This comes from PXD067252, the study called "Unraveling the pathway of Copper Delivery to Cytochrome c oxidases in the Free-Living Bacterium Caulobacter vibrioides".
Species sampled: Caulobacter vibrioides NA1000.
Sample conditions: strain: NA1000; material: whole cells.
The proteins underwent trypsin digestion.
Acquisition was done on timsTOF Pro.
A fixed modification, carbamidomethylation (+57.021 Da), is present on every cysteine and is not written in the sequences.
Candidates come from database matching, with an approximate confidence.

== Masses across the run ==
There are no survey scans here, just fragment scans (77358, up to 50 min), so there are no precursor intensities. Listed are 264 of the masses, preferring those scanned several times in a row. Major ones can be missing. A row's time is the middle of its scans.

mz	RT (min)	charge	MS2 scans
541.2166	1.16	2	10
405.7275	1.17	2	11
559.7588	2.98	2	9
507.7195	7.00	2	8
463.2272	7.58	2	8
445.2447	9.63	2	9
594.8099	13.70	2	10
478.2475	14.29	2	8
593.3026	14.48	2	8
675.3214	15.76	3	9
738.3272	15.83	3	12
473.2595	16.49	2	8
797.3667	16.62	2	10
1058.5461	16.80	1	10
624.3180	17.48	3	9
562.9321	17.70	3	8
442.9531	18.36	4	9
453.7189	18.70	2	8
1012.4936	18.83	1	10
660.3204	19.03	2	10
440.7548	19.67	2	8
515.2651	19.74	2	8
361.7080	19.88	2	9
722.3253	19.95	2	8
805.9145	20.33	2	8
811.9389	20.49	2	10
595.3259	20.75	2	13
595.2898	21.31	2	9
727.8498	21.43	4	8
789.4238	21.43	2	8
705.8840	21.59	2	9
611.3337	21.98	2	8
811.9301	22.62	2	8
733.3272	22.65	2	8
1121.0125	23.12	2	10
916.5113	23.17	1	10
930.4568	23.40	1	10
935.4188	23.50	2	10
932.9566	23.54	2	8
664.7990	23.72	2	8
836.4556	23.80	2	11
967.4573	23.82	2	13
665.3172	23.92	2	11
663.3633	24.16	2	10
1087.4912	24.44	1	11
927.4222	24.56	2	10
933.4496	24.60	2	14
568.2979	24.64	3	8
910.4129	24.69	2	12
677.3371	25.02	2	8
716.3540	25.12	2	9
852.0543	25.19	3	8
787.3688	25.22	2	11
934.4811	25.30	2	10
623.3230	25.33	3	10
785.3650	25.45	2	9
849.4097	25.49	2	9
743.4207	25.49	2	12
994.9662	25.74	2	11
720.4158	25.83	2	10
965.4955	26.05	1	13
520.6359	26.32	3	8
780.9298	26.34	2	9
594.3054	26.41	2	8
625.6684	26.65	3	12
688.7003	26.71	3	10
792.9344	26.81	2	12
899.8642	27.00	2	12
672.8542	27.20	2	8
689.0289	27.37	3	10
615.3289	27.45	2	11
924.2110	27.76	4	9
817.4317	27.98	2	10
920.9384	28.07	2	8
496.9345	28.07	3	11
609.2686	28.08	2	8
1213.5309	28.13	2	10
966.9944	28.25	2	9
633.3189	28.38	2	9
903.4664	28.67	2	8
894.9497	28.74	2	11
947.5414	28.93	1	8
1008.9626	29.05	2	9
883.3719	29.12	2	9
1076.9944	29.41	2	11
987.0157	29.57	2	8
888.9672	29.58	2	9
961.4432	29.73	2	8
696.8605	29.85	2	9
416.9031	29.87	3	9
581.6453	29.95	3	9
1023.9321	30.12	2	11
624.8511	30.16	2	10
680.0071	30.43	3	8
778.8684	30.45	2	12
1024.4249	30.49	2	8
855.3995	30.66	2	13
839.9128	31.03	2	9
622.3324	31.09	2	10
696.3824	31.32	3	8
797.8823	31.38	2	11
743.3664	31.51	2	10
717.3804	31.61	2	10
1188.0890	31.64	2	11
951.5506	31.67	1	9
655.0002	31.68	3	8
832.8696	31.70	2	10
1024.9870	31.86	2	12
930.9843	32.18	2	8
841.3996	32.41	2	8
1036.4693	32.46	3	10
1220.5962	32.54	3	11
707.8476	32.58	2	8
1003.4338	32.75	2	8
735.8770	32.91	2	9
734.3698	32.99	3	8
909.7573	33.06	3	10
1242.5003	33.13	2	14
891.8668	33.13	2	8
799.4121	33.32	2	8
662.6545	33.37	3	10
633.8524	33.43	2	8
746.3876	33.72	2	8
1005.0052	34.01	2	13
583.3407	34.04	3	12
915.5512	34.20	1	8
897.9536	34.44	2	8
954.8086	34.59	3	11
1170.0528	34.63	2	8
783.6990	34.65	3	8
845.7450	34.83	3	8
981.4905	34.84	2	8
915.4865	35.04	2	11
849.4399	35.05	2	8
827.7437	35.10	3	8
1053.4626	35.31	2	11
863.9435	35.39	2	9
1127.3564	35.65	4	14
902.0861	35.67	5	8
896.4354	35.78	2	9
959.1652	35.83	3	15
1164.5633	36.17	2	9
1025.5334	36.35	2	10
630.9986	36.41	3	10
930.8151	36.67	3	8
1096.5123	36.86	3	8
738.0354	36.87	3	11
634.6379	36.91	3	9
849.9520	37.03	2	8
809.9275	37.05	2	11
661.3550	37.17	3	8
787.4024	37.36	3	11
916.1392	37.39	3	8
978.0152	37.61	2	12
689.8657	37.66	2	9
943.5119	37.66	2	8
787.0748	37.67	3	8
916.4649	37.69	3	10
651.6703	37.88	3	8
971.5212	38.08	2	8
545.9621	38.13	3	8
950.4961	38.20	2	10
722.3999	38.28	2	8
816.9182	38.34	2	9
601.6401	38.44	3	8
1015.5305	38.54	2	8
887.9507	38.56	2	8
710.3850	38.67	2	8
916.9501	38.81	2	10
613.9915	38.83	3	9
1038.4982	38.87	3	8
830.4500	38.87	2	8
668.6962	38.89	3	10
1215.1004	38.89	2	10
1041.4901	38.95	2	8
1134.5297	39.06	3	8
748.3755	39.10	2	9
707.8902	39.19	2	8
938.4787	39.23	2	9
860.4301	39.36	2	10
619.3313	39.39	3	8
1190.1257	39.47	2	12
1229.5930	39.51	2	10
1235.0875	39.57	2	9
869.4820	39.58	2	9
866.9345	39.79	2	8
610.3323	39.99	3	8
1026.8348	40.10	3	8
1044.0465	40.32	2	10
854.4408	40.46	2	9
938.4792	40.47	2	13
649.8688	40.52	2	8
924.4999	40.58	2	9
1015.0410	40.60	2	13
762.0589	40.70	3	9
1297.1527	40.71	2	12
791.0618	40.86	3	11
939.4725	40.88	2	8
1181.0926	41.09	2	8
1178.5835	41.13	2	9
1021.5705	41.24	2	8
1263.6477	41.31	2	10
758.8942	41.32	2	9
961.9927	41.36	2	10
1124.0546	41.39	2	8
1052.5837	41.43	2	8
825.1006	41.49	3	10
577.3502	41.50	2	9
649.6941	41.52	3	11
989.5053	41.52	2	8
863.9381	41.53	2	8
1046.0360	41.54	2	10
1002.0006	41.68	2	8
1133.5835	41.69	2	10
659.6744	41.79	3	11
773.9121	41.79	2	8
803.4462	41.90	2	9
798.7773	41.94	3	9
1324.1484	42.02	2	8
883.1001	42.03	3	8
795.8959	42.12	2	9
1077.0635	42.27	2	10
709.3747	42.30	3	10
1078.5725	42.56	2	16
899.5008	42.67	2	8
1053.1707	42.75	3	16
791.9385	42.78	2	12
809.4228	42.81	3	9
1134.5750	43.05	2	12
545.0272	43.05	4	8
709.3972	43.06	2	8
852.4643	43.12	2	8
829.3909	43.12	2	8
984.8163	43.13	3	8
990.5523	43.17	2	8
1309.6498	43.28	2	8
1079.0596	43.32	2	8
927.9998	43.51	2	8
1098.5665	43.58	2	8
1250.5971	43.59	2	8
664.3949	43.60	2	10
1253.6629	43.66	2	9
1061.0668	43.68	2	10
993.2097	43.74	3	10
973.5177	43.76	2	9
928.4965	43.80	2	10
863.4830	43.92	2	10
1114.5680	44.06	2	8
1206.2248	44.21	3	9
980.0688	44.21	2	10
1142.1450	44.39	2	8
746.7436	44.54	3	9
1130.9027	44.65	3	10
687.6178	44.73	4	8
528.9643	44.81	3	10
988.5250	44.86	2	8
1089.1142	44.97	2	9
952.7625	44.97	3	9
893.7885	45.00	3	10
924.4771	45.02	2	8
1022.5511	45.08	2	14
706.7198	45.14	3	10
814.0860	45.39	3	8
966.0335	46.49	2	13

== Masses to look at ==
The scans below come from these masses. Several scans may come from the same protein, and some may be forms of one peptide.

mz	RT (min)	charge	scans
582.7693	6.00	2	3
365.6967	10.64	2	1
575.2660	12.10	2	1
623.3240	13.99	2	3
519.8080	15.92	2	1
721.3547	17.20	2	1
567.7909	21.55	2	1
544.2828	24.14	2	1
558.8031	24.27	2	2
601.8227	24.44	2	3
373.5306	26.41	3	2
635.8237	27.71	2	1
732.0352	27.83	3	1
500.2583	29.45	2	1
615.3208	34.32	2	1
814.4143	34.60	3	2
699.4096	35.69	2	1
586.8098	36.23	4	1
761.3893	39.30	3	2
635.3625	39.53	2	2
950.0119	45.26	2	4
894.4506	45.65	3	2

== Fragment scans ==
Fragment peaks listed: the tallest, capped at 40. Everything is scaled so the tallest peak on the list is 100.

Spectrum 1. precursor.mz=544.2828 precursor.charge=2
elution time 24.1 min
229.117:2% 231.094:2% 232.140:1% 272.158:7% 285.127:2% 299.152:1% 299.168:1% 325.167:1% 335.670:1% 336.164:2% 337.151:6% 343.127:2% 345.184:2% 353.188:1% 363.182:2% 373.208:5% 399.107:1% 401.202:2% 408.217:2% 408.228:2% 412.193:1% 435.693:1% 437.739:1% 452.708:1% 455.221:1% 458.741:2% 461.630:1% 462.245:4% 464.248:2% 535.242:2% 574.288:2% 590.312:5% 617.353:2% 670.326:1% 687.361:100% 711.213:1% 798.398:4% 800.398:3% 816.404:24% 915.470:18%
Plausible peptides:
  TAVEPQVMGR | 99%
Peak identities: VE internal 229.117, y2 232.140, b3 272.158, y6-NH3++ 335.670, y3 363.182, a4 373.208, b4 401.202, y4 462.245, y5 590.312, y6-NH3 670.326, y6 687.361, y7-H2O 798.398, y7 816.404, y8 915.470

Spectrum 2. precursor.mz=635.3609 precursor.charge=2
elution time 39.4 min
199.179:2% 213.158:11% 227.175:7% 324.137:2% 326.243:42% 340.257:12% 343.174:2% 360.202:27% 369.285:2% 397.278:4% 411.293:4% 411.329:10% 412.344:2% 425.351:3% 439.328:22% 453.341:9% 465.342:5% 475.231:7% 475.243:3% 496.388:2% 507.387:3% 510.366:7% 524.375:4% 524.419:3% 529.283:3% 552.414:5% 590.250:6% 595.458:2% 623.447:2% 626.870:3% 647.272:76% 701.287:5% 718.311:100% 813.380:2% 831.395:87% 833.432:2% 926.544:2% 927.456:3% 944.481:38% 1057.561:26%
Plausible peptides:
  VLLLLAGDDQGR | 99%
Peak identities: LL-CO internal 199.179, b2 213.158, LL internal 227.175, y6++ 324.137, b3 326.243, LLL internal 340.257, y3-NH3 343.174, y3 360.202, LLLA internal 411.293, a4 411.329, b4 439.328, LLLL internal 453.341, y4 475.231, a5 524.419, y10++ 529.283, b5 552.414, y5 590.250, a6 595.458, b6 623.447, y6 647.272, y7-NH3 701.287, y7 718.311, y8-H2O 813.380, y8 831.395, y9-NH3 927.456, y9 944.481, y10 1057.561

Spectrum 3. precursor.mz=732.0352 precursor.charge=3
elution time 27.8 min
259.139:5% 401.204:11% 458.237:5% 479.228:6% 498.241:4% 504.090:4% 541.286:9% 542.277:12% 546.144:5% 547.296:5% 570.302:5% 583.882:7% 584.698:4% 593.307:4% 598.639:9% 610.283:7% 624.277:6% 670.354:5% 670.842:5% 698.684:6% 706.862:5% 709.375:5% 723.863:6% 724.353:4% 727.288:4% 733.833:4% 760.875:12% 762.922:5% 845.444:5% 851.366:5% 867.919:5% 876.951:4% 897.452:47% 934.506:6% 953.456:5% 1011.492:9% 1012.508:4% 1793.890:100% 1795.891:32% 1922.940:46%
Relative to scan 1, this peptide measures about 1106.53 Da heavier. The peaks in common include scan 1's b4. Moved by the same mass: that scan's y6 to 1793.890 (y17 here), y7 to 1922.940 (y18 here).
Plausible peptides:
  TAVEPQVMGRPVMAADHGATR | 60%
  something unlisted | 40%
Peak identities: y2-NH3 259.139, b4 401.204, y5 541.286, y17++ 897.452, y18-NH3++ 953.456, y17 1793.890, y18 1922.940

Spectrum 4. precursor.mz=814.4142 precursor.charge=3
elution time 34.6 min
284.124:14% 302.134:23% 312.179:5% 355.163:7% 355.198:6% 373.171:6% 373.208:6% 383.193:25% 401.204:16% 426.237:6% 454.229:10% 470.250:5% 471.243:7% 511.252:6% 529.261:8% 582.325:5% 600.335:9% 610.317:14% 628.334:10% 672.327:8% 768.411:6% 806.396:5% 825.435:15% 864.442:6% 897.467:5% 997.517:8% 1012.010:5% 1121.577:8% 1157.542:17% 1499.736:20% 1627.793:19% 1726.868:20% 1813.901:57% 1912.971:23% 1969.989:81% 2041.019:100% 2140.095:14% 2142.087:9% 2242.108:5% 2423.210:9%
Plausible peptides:
  AETVAGVSVQGVSVCTAGGQLASHR | 99%
Peak identities: b3-H2O 284.124, b3 302.134, y2 312.179, a4 373.208, b4-H2O 383.193, b4 401.204, b5-H2O 454.229, y4 470.250, b6-H2O 511.252, b6 529.261, a7 600.335, b7-H2O 610.317, b7 628.334, y13++ 672.327, y7 768.411, y8 825.435, y10 997.517, y21-H2O++ 1012.010, y11 1157.542, y15 1499.736, y16 1627.793, y17 1726.868, y18 1813.901, y19 1912.971, y20 1969.989, y21 2041.019, y22 2140.095

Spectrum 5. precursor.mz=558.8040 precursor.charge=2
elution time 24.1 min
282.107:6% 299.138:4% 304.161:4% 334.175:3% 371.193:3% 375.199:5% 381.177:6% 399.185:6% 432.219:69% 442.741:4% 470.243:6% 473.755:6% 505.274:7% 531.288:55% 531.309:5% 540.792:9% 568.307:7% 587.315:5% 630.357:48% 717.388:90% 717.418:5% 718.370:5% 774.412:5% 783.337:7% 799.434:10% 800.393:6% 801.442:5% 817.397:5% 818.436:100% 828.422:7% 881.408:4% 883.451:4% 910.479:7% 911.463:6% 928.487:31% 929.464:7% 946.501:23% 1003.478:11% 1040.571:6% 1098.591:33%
Plausible peptides:
  GLQTSVVGAER | 99%
Peak identities: y2 304.161, y3 375.199, y4 432.219, y9++ 473.755, y5 531.288, b6-H2O 568.307, y6 630.357, y7 717.388, y8 818.436, y9-H2O 928.487, y9-NH3 929.464, y9 946.501

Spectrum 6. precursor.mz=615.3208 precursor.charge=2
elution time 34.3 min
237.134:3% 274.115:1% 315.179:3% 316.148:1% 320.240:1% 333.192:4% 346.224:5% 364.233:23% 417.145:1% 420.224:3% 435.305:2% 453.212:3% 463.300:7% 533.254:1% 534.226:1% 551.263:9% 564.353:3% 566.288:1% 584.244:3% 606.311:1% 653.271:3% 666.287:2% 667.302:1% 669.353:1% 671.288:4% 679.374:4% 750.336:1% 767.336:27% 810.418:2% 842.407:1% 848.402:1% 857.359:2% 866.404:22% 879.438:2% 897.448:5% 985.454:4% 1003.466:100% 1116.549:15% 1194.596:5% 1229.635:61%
Plausible peptides: no reliable match

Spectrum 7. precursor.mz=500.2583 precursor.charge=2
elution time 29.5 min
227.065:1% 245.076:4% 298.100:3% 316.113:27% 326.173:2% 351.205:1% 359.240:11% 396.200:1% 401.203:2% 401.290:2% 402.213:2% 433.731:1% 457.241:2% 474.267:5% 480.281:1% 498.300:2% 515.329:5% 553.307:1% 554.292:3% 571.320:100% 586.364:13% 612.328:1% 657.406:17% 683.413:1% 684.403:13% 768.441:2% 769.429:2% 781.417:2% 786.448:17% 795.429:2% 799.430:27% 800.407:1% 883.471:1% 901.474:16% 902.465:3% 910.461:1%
Plausible peptides:
  AEDIPDLAR | 99%
Peak identities: ED-H2O internal 227.065, ED internal 245.076, b3-H2O 298.100, b3 316.113, DIP internal 326.173, y3 359.240, y4-NH3 457.241, y4 474.267, y5-H2O 553.307, y5-NH3 554.292, y5 571.320, y6 684.403, y7-H2O 781.417, y7 799.430, y8-H2O 910.461
Probable second peptide in the scan: VDEAANLLR (2+, m/z 500.77): y3 401.290, y4 515.329, y5 586.364, y6 657.406, y7 786.448, y8 901.474

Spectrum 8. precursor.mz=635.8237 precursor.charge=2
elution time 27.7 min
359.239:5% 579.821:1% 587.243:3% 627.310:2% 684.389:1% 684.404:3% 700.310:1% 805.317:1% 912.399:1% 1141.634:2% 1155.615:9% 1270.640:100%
Relative to scan 7, this peptide measures about 271.13 Da heavier. Recurring here: that scan's y3 and y6. Shifted by that mass: that scan's b3 to 587.243 (b5 here).
Plausible peptides:
  DRAEDIPDLAR | 90%
Peak identities: y3 359.239, b5 587.243, precursor-NH3++ 627.310, y6 684.404, b8 912.399, y10 1155.615, precursor 1270.640

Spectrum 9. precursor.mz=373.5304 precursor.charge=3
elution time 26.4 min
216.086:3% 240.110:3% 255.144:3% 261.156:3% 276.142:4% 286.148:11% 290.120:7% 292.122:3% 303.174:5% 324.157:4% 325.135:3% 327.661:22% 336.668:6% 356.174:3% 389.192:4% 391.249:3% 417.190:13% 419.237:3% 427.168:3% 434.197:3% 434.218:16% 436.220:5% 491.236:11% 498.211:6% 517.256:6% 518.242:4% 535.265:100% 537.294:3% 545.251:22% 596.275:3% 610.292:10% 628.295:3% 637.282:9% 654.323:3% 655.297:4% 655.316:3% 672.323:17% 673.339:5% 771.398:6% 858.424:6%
Plausible peptides:
  FLSVHTMGAR | 99%
Peak identities: b2 261.156, y3-NH3 286.148, y3 303.174, y6-H2O++ 327.661, y6++ 336.668, y4-NH3 417.190, y4 434.218, y5-H2O 517.256, y5-NH3 518.242, y5 535.265, y6-H2O 654.323, y6-NH3 655.297, y6 672.323, y7 771.398, y8 858.424

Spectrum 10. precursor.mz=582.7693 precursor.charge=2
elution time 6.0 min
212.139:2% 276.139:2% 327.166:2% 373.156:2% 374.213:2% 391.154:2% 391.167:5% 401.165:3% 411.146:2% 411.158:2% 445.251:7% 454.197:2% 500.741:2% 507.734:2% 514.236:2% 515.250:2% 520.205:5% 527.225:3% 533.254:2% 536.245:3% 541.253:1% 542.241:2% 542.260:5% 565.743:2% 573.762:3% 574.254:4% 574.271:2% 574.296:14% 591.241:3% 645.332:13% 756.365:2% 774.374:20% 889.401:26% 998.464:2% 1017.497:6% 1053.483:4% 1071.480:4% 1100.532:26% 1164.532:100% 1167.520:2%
Plausible peptides:
  M[+15.9949]KDEAEAQAR | 99%
Peak identities: b2-CH4SO 212.139, b2 276.139, b3-CH4SO 327.166, b3-H2O 373.156, y3 374.213, b3 391.167, EAEA internal 401.165, y4 445.251, y9-NH3++ 500.741, b4 520.205, precursor-H2O++ 573.762, precursor-NH3++ 574.254, y5 574.296, b5 591.241, y6 645.332, y7-H2O 756.365, y7 774.374, y8 889.401, y9 1017.497, precursor 1164.532

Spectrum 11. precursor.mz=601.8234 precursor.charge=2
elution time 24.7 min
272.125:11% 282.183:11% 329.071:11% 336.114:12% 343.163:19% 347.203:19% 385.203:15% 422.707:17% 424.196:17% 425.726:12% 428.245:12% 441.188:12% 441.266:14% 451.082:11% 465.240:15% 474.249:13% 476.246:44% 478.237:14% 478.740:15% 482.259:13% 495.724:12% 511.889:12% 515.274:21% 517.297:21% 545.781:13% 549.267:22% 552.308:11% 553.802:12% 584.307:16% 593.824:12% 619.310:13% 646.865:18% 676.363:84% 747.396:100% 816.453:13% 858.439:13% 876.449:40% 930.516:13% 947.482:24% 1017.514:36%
Plausible peptides:
  LAAAEASIQ[+0.9840]TAR | 99%
Peak identities: AAE internal 272.125, AAAE internal 343.163, y3 347.203, y9-H2O++ 465.240, y9++ 474.249, y4 476.246, y6 676.363, y7 747.396, y8-H2O 858.439, y8 876.449, y9 947.482

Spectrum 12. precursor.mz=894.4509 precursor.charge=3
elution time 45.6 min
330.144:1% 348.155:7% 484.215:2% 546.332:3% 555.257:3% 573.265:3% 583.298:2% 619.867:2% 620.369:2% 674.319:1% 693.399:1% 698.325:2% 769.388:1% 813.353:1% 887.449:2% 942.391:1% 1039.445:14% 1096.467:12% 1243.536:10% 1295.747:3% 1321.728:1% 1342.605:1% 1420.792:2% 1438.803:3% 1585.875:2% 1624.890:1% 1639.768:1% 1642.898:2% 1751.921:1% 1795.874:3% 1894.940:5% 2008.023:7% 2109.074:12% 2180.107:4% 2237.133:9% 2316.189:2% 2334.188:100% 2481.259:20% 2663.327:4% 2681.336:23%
Plausible peptides:
  EAFPGATIVRPSIVFGPEDDFFNR | 99%
Peak identities: b3-H2O 330.144, b3 348.155, b5-H2O 484.215, b6-H2O 555.257, b6 573.265, y4 583.298, b7 674.319, y5 698.325, b8-H2O 769.388, y6 813.353, y7 942.391, y8 1039.445, y9 1096.467, y10 1243.536, b13-H2O 1321.728, y11 1342.605, b14-H2O 1420.792, b14 1438.803, b15 1585.875, b16-H2O 1624.890, y14 1639.768, b16 1642.898, y15 1795.874, y16 1894.940, y17 2008.023, y18 2109.074, y19 2180.107, y20 2237.133, y21-H2O 2316.189, y21 2334.188, y22 2481.259, precursor 2681.336

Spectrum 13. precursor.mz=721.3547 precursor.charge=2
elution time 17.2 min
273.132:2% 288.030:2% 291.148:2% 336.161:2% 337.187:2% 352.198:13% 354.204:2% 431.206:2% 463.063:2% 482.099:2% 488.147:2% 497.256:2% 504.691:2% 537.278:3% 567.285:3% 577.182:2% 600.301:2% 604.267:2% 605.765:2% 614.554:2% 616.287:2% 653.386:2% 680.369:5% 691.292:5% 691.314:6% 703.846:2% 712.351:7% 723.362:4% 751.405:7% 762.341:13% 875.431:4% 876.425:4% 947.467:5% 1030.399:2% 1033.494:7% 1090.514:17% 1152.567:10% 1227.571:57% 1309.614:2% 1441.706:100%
Plausible peptides:
  TLHGSAIASANEDR | 99%
Peak identities: b3 352.198, b6 567.285, y5 604.267, y12-NH3++ 605.765, b7 680.369, y6 691.292, precursor-H2O++ 712.351, b8 751.405, y7 762.341, y8 875.431, y10 1033.494, y11 1090.514, b12 1152.567, y12 1227.571, precursor 1441.706

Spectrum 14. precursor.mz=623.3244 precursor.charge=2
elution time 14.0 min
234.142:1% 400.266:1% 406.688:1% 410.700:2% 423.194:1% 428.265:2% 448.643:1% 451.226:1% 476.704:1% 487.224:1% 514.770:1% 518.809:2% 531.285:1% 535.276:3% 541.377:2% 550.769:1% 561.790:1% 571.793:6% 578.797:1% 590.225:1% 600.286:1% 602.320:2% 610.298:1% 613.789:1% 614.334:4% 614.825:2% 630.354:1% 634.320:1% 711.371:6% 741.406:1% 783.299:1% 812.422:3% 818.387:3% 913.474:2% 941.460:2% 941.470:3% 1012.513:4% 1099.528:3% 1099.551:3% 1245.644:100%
Plausible peptides:
  ALSRPADTEASK | 99%
Peak identities: y2 234.142, a4 400.266, b4 428.265, y5 535.276, y11-H2O++ 578.797, b7 711.371, b8 812.422, y8 818.387, a9 913.474, b9 941.470, b10 1012.513, b11 1099.528, precursor 1245.644

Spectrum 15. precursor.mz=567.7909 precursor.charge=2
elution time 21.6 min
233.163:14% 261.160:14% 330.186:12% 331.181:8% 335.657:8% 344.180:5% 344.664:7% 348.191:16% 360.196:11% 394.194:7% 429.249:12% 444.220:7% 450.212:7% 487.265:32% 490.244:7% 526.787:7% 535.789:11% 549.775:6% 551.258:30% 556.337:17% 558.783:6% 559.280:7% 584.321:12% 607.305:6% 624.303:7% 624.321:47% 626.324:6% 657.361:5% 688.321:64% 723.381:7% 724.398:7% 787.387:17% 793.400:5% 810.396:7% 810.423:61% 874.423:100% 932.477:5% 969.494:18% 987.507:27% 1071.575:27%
Against scan 9, this peptide measures about 16.00 Da heavier. Recurring here: scan 9's b2. Moved by the same mass, divided by the ion's charge: that scan's y4 to 450.212, y5 to 551.258, y6 to 688.321, y6++ to 344.664, y7 to 787.387.
Plausible peptides:
  FLSVHTM[+15.9949]GAR | 99%
Peak identities: a2 233.163, b2 261.160, b3-H2O 330.186, y6-H2O++ 335.657, y6++ 344.664, b3 348.191, y7++ 394.194, b4-H2O 429.249, y4 450.212, y5-CH4SO 487.265, precursor-CH4SO++ 535.789, y5 551.258, precursor-H2O++ 558.783, precursor-NH3++ 559.280, b5 584.321, y6-CH4SO 624.321, y6 688.321, y7 787.387, y8-CH4SO 810.423, y8 874.423, y9-H2O 969.494, y9 987.507

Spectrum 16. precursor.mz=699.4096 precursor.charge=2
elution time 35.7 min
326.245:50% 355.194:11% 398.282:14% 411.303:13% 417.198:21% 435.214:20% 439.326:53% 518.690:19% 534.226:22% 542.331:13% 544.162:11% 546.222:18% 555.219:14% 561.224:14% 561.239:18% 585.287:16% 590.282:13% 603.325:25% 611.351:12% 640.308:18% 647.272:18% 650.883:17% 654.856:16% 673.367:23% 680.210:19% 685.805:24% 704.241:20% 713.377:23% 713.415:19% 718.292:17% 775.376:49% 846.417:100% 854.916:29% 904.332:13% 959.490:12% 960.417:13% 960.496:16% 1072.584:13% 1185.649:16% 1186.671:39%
Compared with scan 2, this peptide measures about 128.10 Da heavier. Recurring here: that scan's b3 and b4. Moved by the same mass: that scan's y4 to 603.325 (y5 here), y6 to 775.376 (y7 here), y7 to 846.417 (y8 here), y8 to 959.490 (y9 here), y9 to 1072.584 (y10 here).
Plausible peptides:
  VLLLLAGDDQGRK | 99%
Peak identities: b3 326.245, b4 439.326, y5 603.325, y7 775.376, y8 846.417, y9 959.490, y10 1072.584, y11 1185.649

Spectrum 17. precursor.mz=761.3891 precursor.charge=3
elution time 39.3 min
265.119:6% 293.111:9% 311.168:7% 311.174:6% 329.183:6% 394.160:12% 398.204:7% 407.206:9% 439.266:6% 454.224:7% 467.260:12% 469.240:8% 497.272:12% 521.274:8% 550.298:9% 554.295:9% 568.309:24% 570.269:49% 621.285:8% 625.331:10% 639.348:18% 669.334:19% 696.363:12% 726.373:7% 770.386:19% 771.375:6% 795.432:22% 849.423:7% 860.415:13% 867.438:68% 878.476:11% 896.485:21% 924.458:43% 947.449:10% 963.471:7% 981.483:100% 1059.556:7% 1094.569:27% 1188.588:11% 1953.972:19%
Plausible peptides:
  AVASPAAAGVTYELGGPTVYTMR | 99%
Peak identities: TY internal 265.119, YE internal 293.111, b4-H2O 311.174, b4 329.183, TYE internal 394.160, y3 407.206, y8-NH3++ 454.224, PAAAGV internal 467.260, b6 497.272, b7-H2O 550.298, b7 568.309, y4 570.269, b8 639.348, y5 669.334, b9 696.363, y6 770.386, b10 795.432, y7-H2O 849.423, y7 867.438, b11-H2O 878.476, b11 896.485, y8 924.458, y9-H2O 963.471, y9 981.483, b12 1059.556, y10 1094.569, b13 1188.588, y19 1953.972

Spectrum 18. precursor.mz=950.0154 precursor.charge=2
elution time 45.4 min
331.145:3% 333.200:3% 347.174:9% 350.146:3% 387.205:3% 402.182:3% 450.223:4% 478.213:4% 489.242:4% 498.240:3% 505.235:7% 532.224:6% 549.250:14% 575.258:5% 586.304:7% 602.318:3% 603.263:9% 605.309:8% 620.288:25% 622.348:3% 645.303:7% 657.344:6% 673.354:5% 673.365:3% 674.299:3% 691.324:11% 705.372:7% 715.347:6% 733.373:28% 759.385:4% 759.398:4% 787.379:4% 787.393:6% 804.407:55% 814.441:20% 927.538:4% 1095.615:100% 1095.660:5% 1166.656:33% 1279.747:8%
Plausible peptides:
  FAQMAALAPALPLVGGDTR | 99%
Peak identities: AQM internal 331.145, b3 347.174, MAAL internal 387.205, AQMA internal 402.182, b4 478.213, y5 505.235, b5-NH3 532.224, b5 549.250, y6-H2O 586.304, b6-NH3 603.263, b6 620.288, a7 705.372, b7 733.373, b8-NH3 787.379, b8 804.407, y8 814.441, y9 927.538, y11 1095.615, y12 1166.656, y13 1279.747

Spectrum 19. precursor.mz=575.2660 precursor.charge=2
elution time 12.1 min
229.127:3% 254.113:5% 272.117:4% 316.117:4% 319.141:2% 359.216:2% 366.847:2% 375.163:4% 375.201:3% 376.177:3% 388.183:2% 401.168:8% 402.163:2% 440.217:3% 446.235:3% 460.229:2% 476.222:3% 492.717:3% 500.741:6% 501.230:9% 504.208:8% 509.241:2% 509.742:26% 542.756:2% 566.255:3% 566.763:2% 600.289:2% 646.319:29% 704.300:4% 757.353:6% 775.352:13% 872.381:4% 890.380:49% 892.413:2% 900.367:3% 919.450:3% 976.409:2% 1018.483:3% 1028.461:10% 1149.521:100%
Plausible peptides:
  MKDEAEAQ[+0.9840]AR | 98%
Peak identities: y2-NH3 229.127, b3 375.163, y3 375.201, y7++ 388.183, EAEA internal 401.168, y4 446.235, y9-H2O++ 500.741, y9-NH3++ 501.230, b4 504.208, y9++ 509.742, precursor-H2O++ 566.255, y6 646.319, b6 704.300, y7-H2O 757.353, y7 775.352, y8-H2O 872.381, y8 890.380, y9 1018.483, precursor 1149.521

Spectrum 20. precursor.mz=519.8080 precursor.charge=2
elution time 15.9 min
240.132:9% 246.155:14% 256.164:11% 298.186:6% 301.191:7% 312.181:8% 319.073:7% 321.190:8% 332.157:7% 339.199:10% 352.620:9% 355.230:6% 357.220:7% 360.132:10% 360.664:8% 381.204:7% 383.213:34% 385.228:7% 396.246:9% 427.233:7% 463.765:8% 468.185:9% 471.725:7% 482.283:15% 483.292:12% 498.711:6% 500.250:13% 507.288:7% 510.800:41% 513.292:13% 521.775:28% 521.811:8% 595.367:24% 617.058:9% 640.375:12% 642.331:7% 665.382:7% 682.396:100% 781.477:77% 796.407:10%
Plausible peptides:
  EKVSLVHAR | 99%
Peak identities: b2-H2O 240.132, y2 246.155, y5++ 298.186, b3-H2O 339.199, y3 383.213, y4 482.283, precursor-H2O++ 510.800, y5 595.367, y6-NH3 665.382, y6 682.396, y7 781.477

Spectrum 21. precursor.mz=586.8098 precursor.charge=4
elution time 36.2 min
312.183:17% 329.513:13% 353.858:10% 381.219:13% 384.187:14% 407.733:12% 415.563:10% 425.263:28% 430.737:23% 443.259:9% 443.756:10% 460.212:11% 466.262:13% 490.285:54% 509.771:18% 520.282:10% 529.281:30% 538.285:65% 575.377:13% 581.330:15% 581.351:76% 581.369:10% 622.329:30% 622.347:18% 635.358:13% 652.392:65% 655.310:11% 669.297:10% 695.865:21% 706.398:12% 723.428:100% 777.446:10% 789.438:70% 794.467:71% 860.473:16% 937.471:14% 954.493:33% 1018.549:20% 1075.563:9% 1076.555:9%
Plausible peptides:
  RVPHLADAASGPAFCAAAGVLHR | 99%
Peak identities: y2 312.183, y3 425.263, b8++ 430.737, b9++ 466.262, b4 490.285, b10++ 509.771, b11-H2O++ 529.281, b11++ 538.285, y5 581.351, b13++ 622.329, y6-NH3 635.358, y6 652.392, b14++ 695.865, y7-NH3 706.398, y7 723.428, y8-NH3 777.446, b7 789.438, y8 794.467, b8 860.473, y9-NH3 937.471, y9 954.493, b10 1018.549, b11 1075.563, b22-H2O++ 1076.555

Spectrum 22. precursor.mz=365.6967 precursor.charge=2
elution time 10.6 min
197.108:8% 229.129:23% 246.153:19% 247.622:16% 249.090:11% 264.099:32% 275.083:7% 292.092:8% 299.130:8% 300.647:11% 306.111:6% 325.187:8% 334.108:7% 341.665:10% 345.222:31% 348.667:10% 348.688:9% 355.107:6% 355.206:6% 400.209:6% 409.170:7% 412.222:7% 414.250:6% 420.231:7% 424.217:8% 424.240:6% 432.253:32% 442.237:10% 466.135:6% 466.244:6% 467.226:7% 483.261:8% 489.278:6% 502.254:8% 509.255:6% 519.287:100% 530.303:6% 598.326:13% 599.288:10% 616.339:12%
Plausible peptides:
  NPSSVAR | 99%
Peak identities: y2-NH3 229.129, y2 246.153, b3 299.130, y3 345.222, y4-H2O 414.250, y4 432.253, b5-H2O 467.226, y5-NH3 502.254, y5 519.287, y6-H2O 598.326, y6 616.339

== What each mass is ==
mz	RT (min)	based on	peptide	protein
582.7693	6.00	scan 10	M[+15.9949]KDEAEAQAR	atpF
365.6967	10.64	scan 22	NPSSVAR	NADH-ubiquinone oxidoreductase subunit (A0A0H3CCA7)
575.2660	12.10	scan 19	MKDEAEAQ[+0.9840]AR	atpF
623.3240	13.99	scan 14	ALSRPADTEASK	ntrC
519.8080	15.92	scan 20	EKVSLVHAR	Glycosyltransferase (A0A0H3C8N1)
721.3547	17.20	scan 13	TLHGSAIASANEDR	ftsA
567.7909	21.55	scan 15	FLSVHTM[+15.9949]GAR	NADH-ubiquinone oxidoreductase subunit (A0A0H3CCA7)
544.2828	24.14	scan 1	TAVEPQVMGR	Glycosyltransferase (A0A0H3C8N1)
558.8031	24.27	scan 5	GLQTSVVGAER	ftsA
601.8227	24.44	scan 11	LAAAEASIQ[+0.9840]TAR	atpF
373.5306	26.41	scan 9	FLSVHTMGAR	NADH-ubiquinone oxidoreductase subunit (A0A0H3CCA7)
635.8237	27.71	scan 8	DRAEDIPDLAR	ntrC
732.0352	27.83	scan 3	TAVEPQVMGRPVMAADHGATR (uncertain)	Glycosyltransferase (A0A0H3C8N1), if the peptide is right
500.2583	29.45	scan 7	AEDIPDLAR	ntrC
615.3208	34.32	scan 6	not assigned	-
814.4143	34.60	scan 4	AETVAGVSVQGVSVCTAGGQLASHR	ftsA
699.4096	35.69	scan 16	VLLLLAGDDQGRK	Glycosyltransferase (A0A0H3C8N1)
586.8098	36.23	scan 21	RVPHLADAASGPAFCAAAGVLHR	ftsA
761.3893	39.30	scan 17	AVASPAAAGVTYELGGPTVYTMR	NADH-ubiquinone oxidoreductase subunit (A0A0H3CCA7)
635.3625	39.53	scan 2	VLLLLAGDDQGR	Glycosyltransferase (A0A0H3C8N1)
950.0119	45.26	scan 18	FAQMAALAPALPLVGGDTR	NADH-ubiquinone oxidoreductase subunit (A0A0H3CCA7)
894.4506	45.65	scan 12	EAFPGATIVRPSIVFGPEDDFFNR	NADH-ubiquinone oxidoreductase subunit (A0A0H3CCA7)

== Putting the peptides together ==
- Scans 1, 2, 16 and 20: 4 peptides of Glycosyltransferase (CCNA_01104, A0A0H3C8N1). These scans cover residues 87-95, 234-246 and 297-306 of its 390 residues. Scan 3 may belong here too.
- Scans 4, 5, 13 and 21: 4 peptides of Cell division protein FtsA (ftsA, A0A0H3C9K0). These scans cover residues 86-110, 264-274, 277-290 and 377-399 of its 441 residues.
- Scans 7, 8 and 14: 3 peptides of DNA-binding transcriptional regulator NtrC (ntrC, A0A0H3C8A1). These scans cover residues 120-131 and 308-318 of its 473 residues.
- Scans 9, 12, 15, 17, 18 and 22: 5 peptides of NADH-ubiquinone oxidoreductase subunit (CCNA_03718, A0A0H3CCA7). These scans cover residues 60-66, 89-98, 141-183 and 199-221 of its 319 residues.
- Scans 10, 11 and 19: 2 peptides of ATP synthase subunit b (atpF, A0A0H3C3F7). These scans cover residues 77-86 and 129-140 of its 177 residues.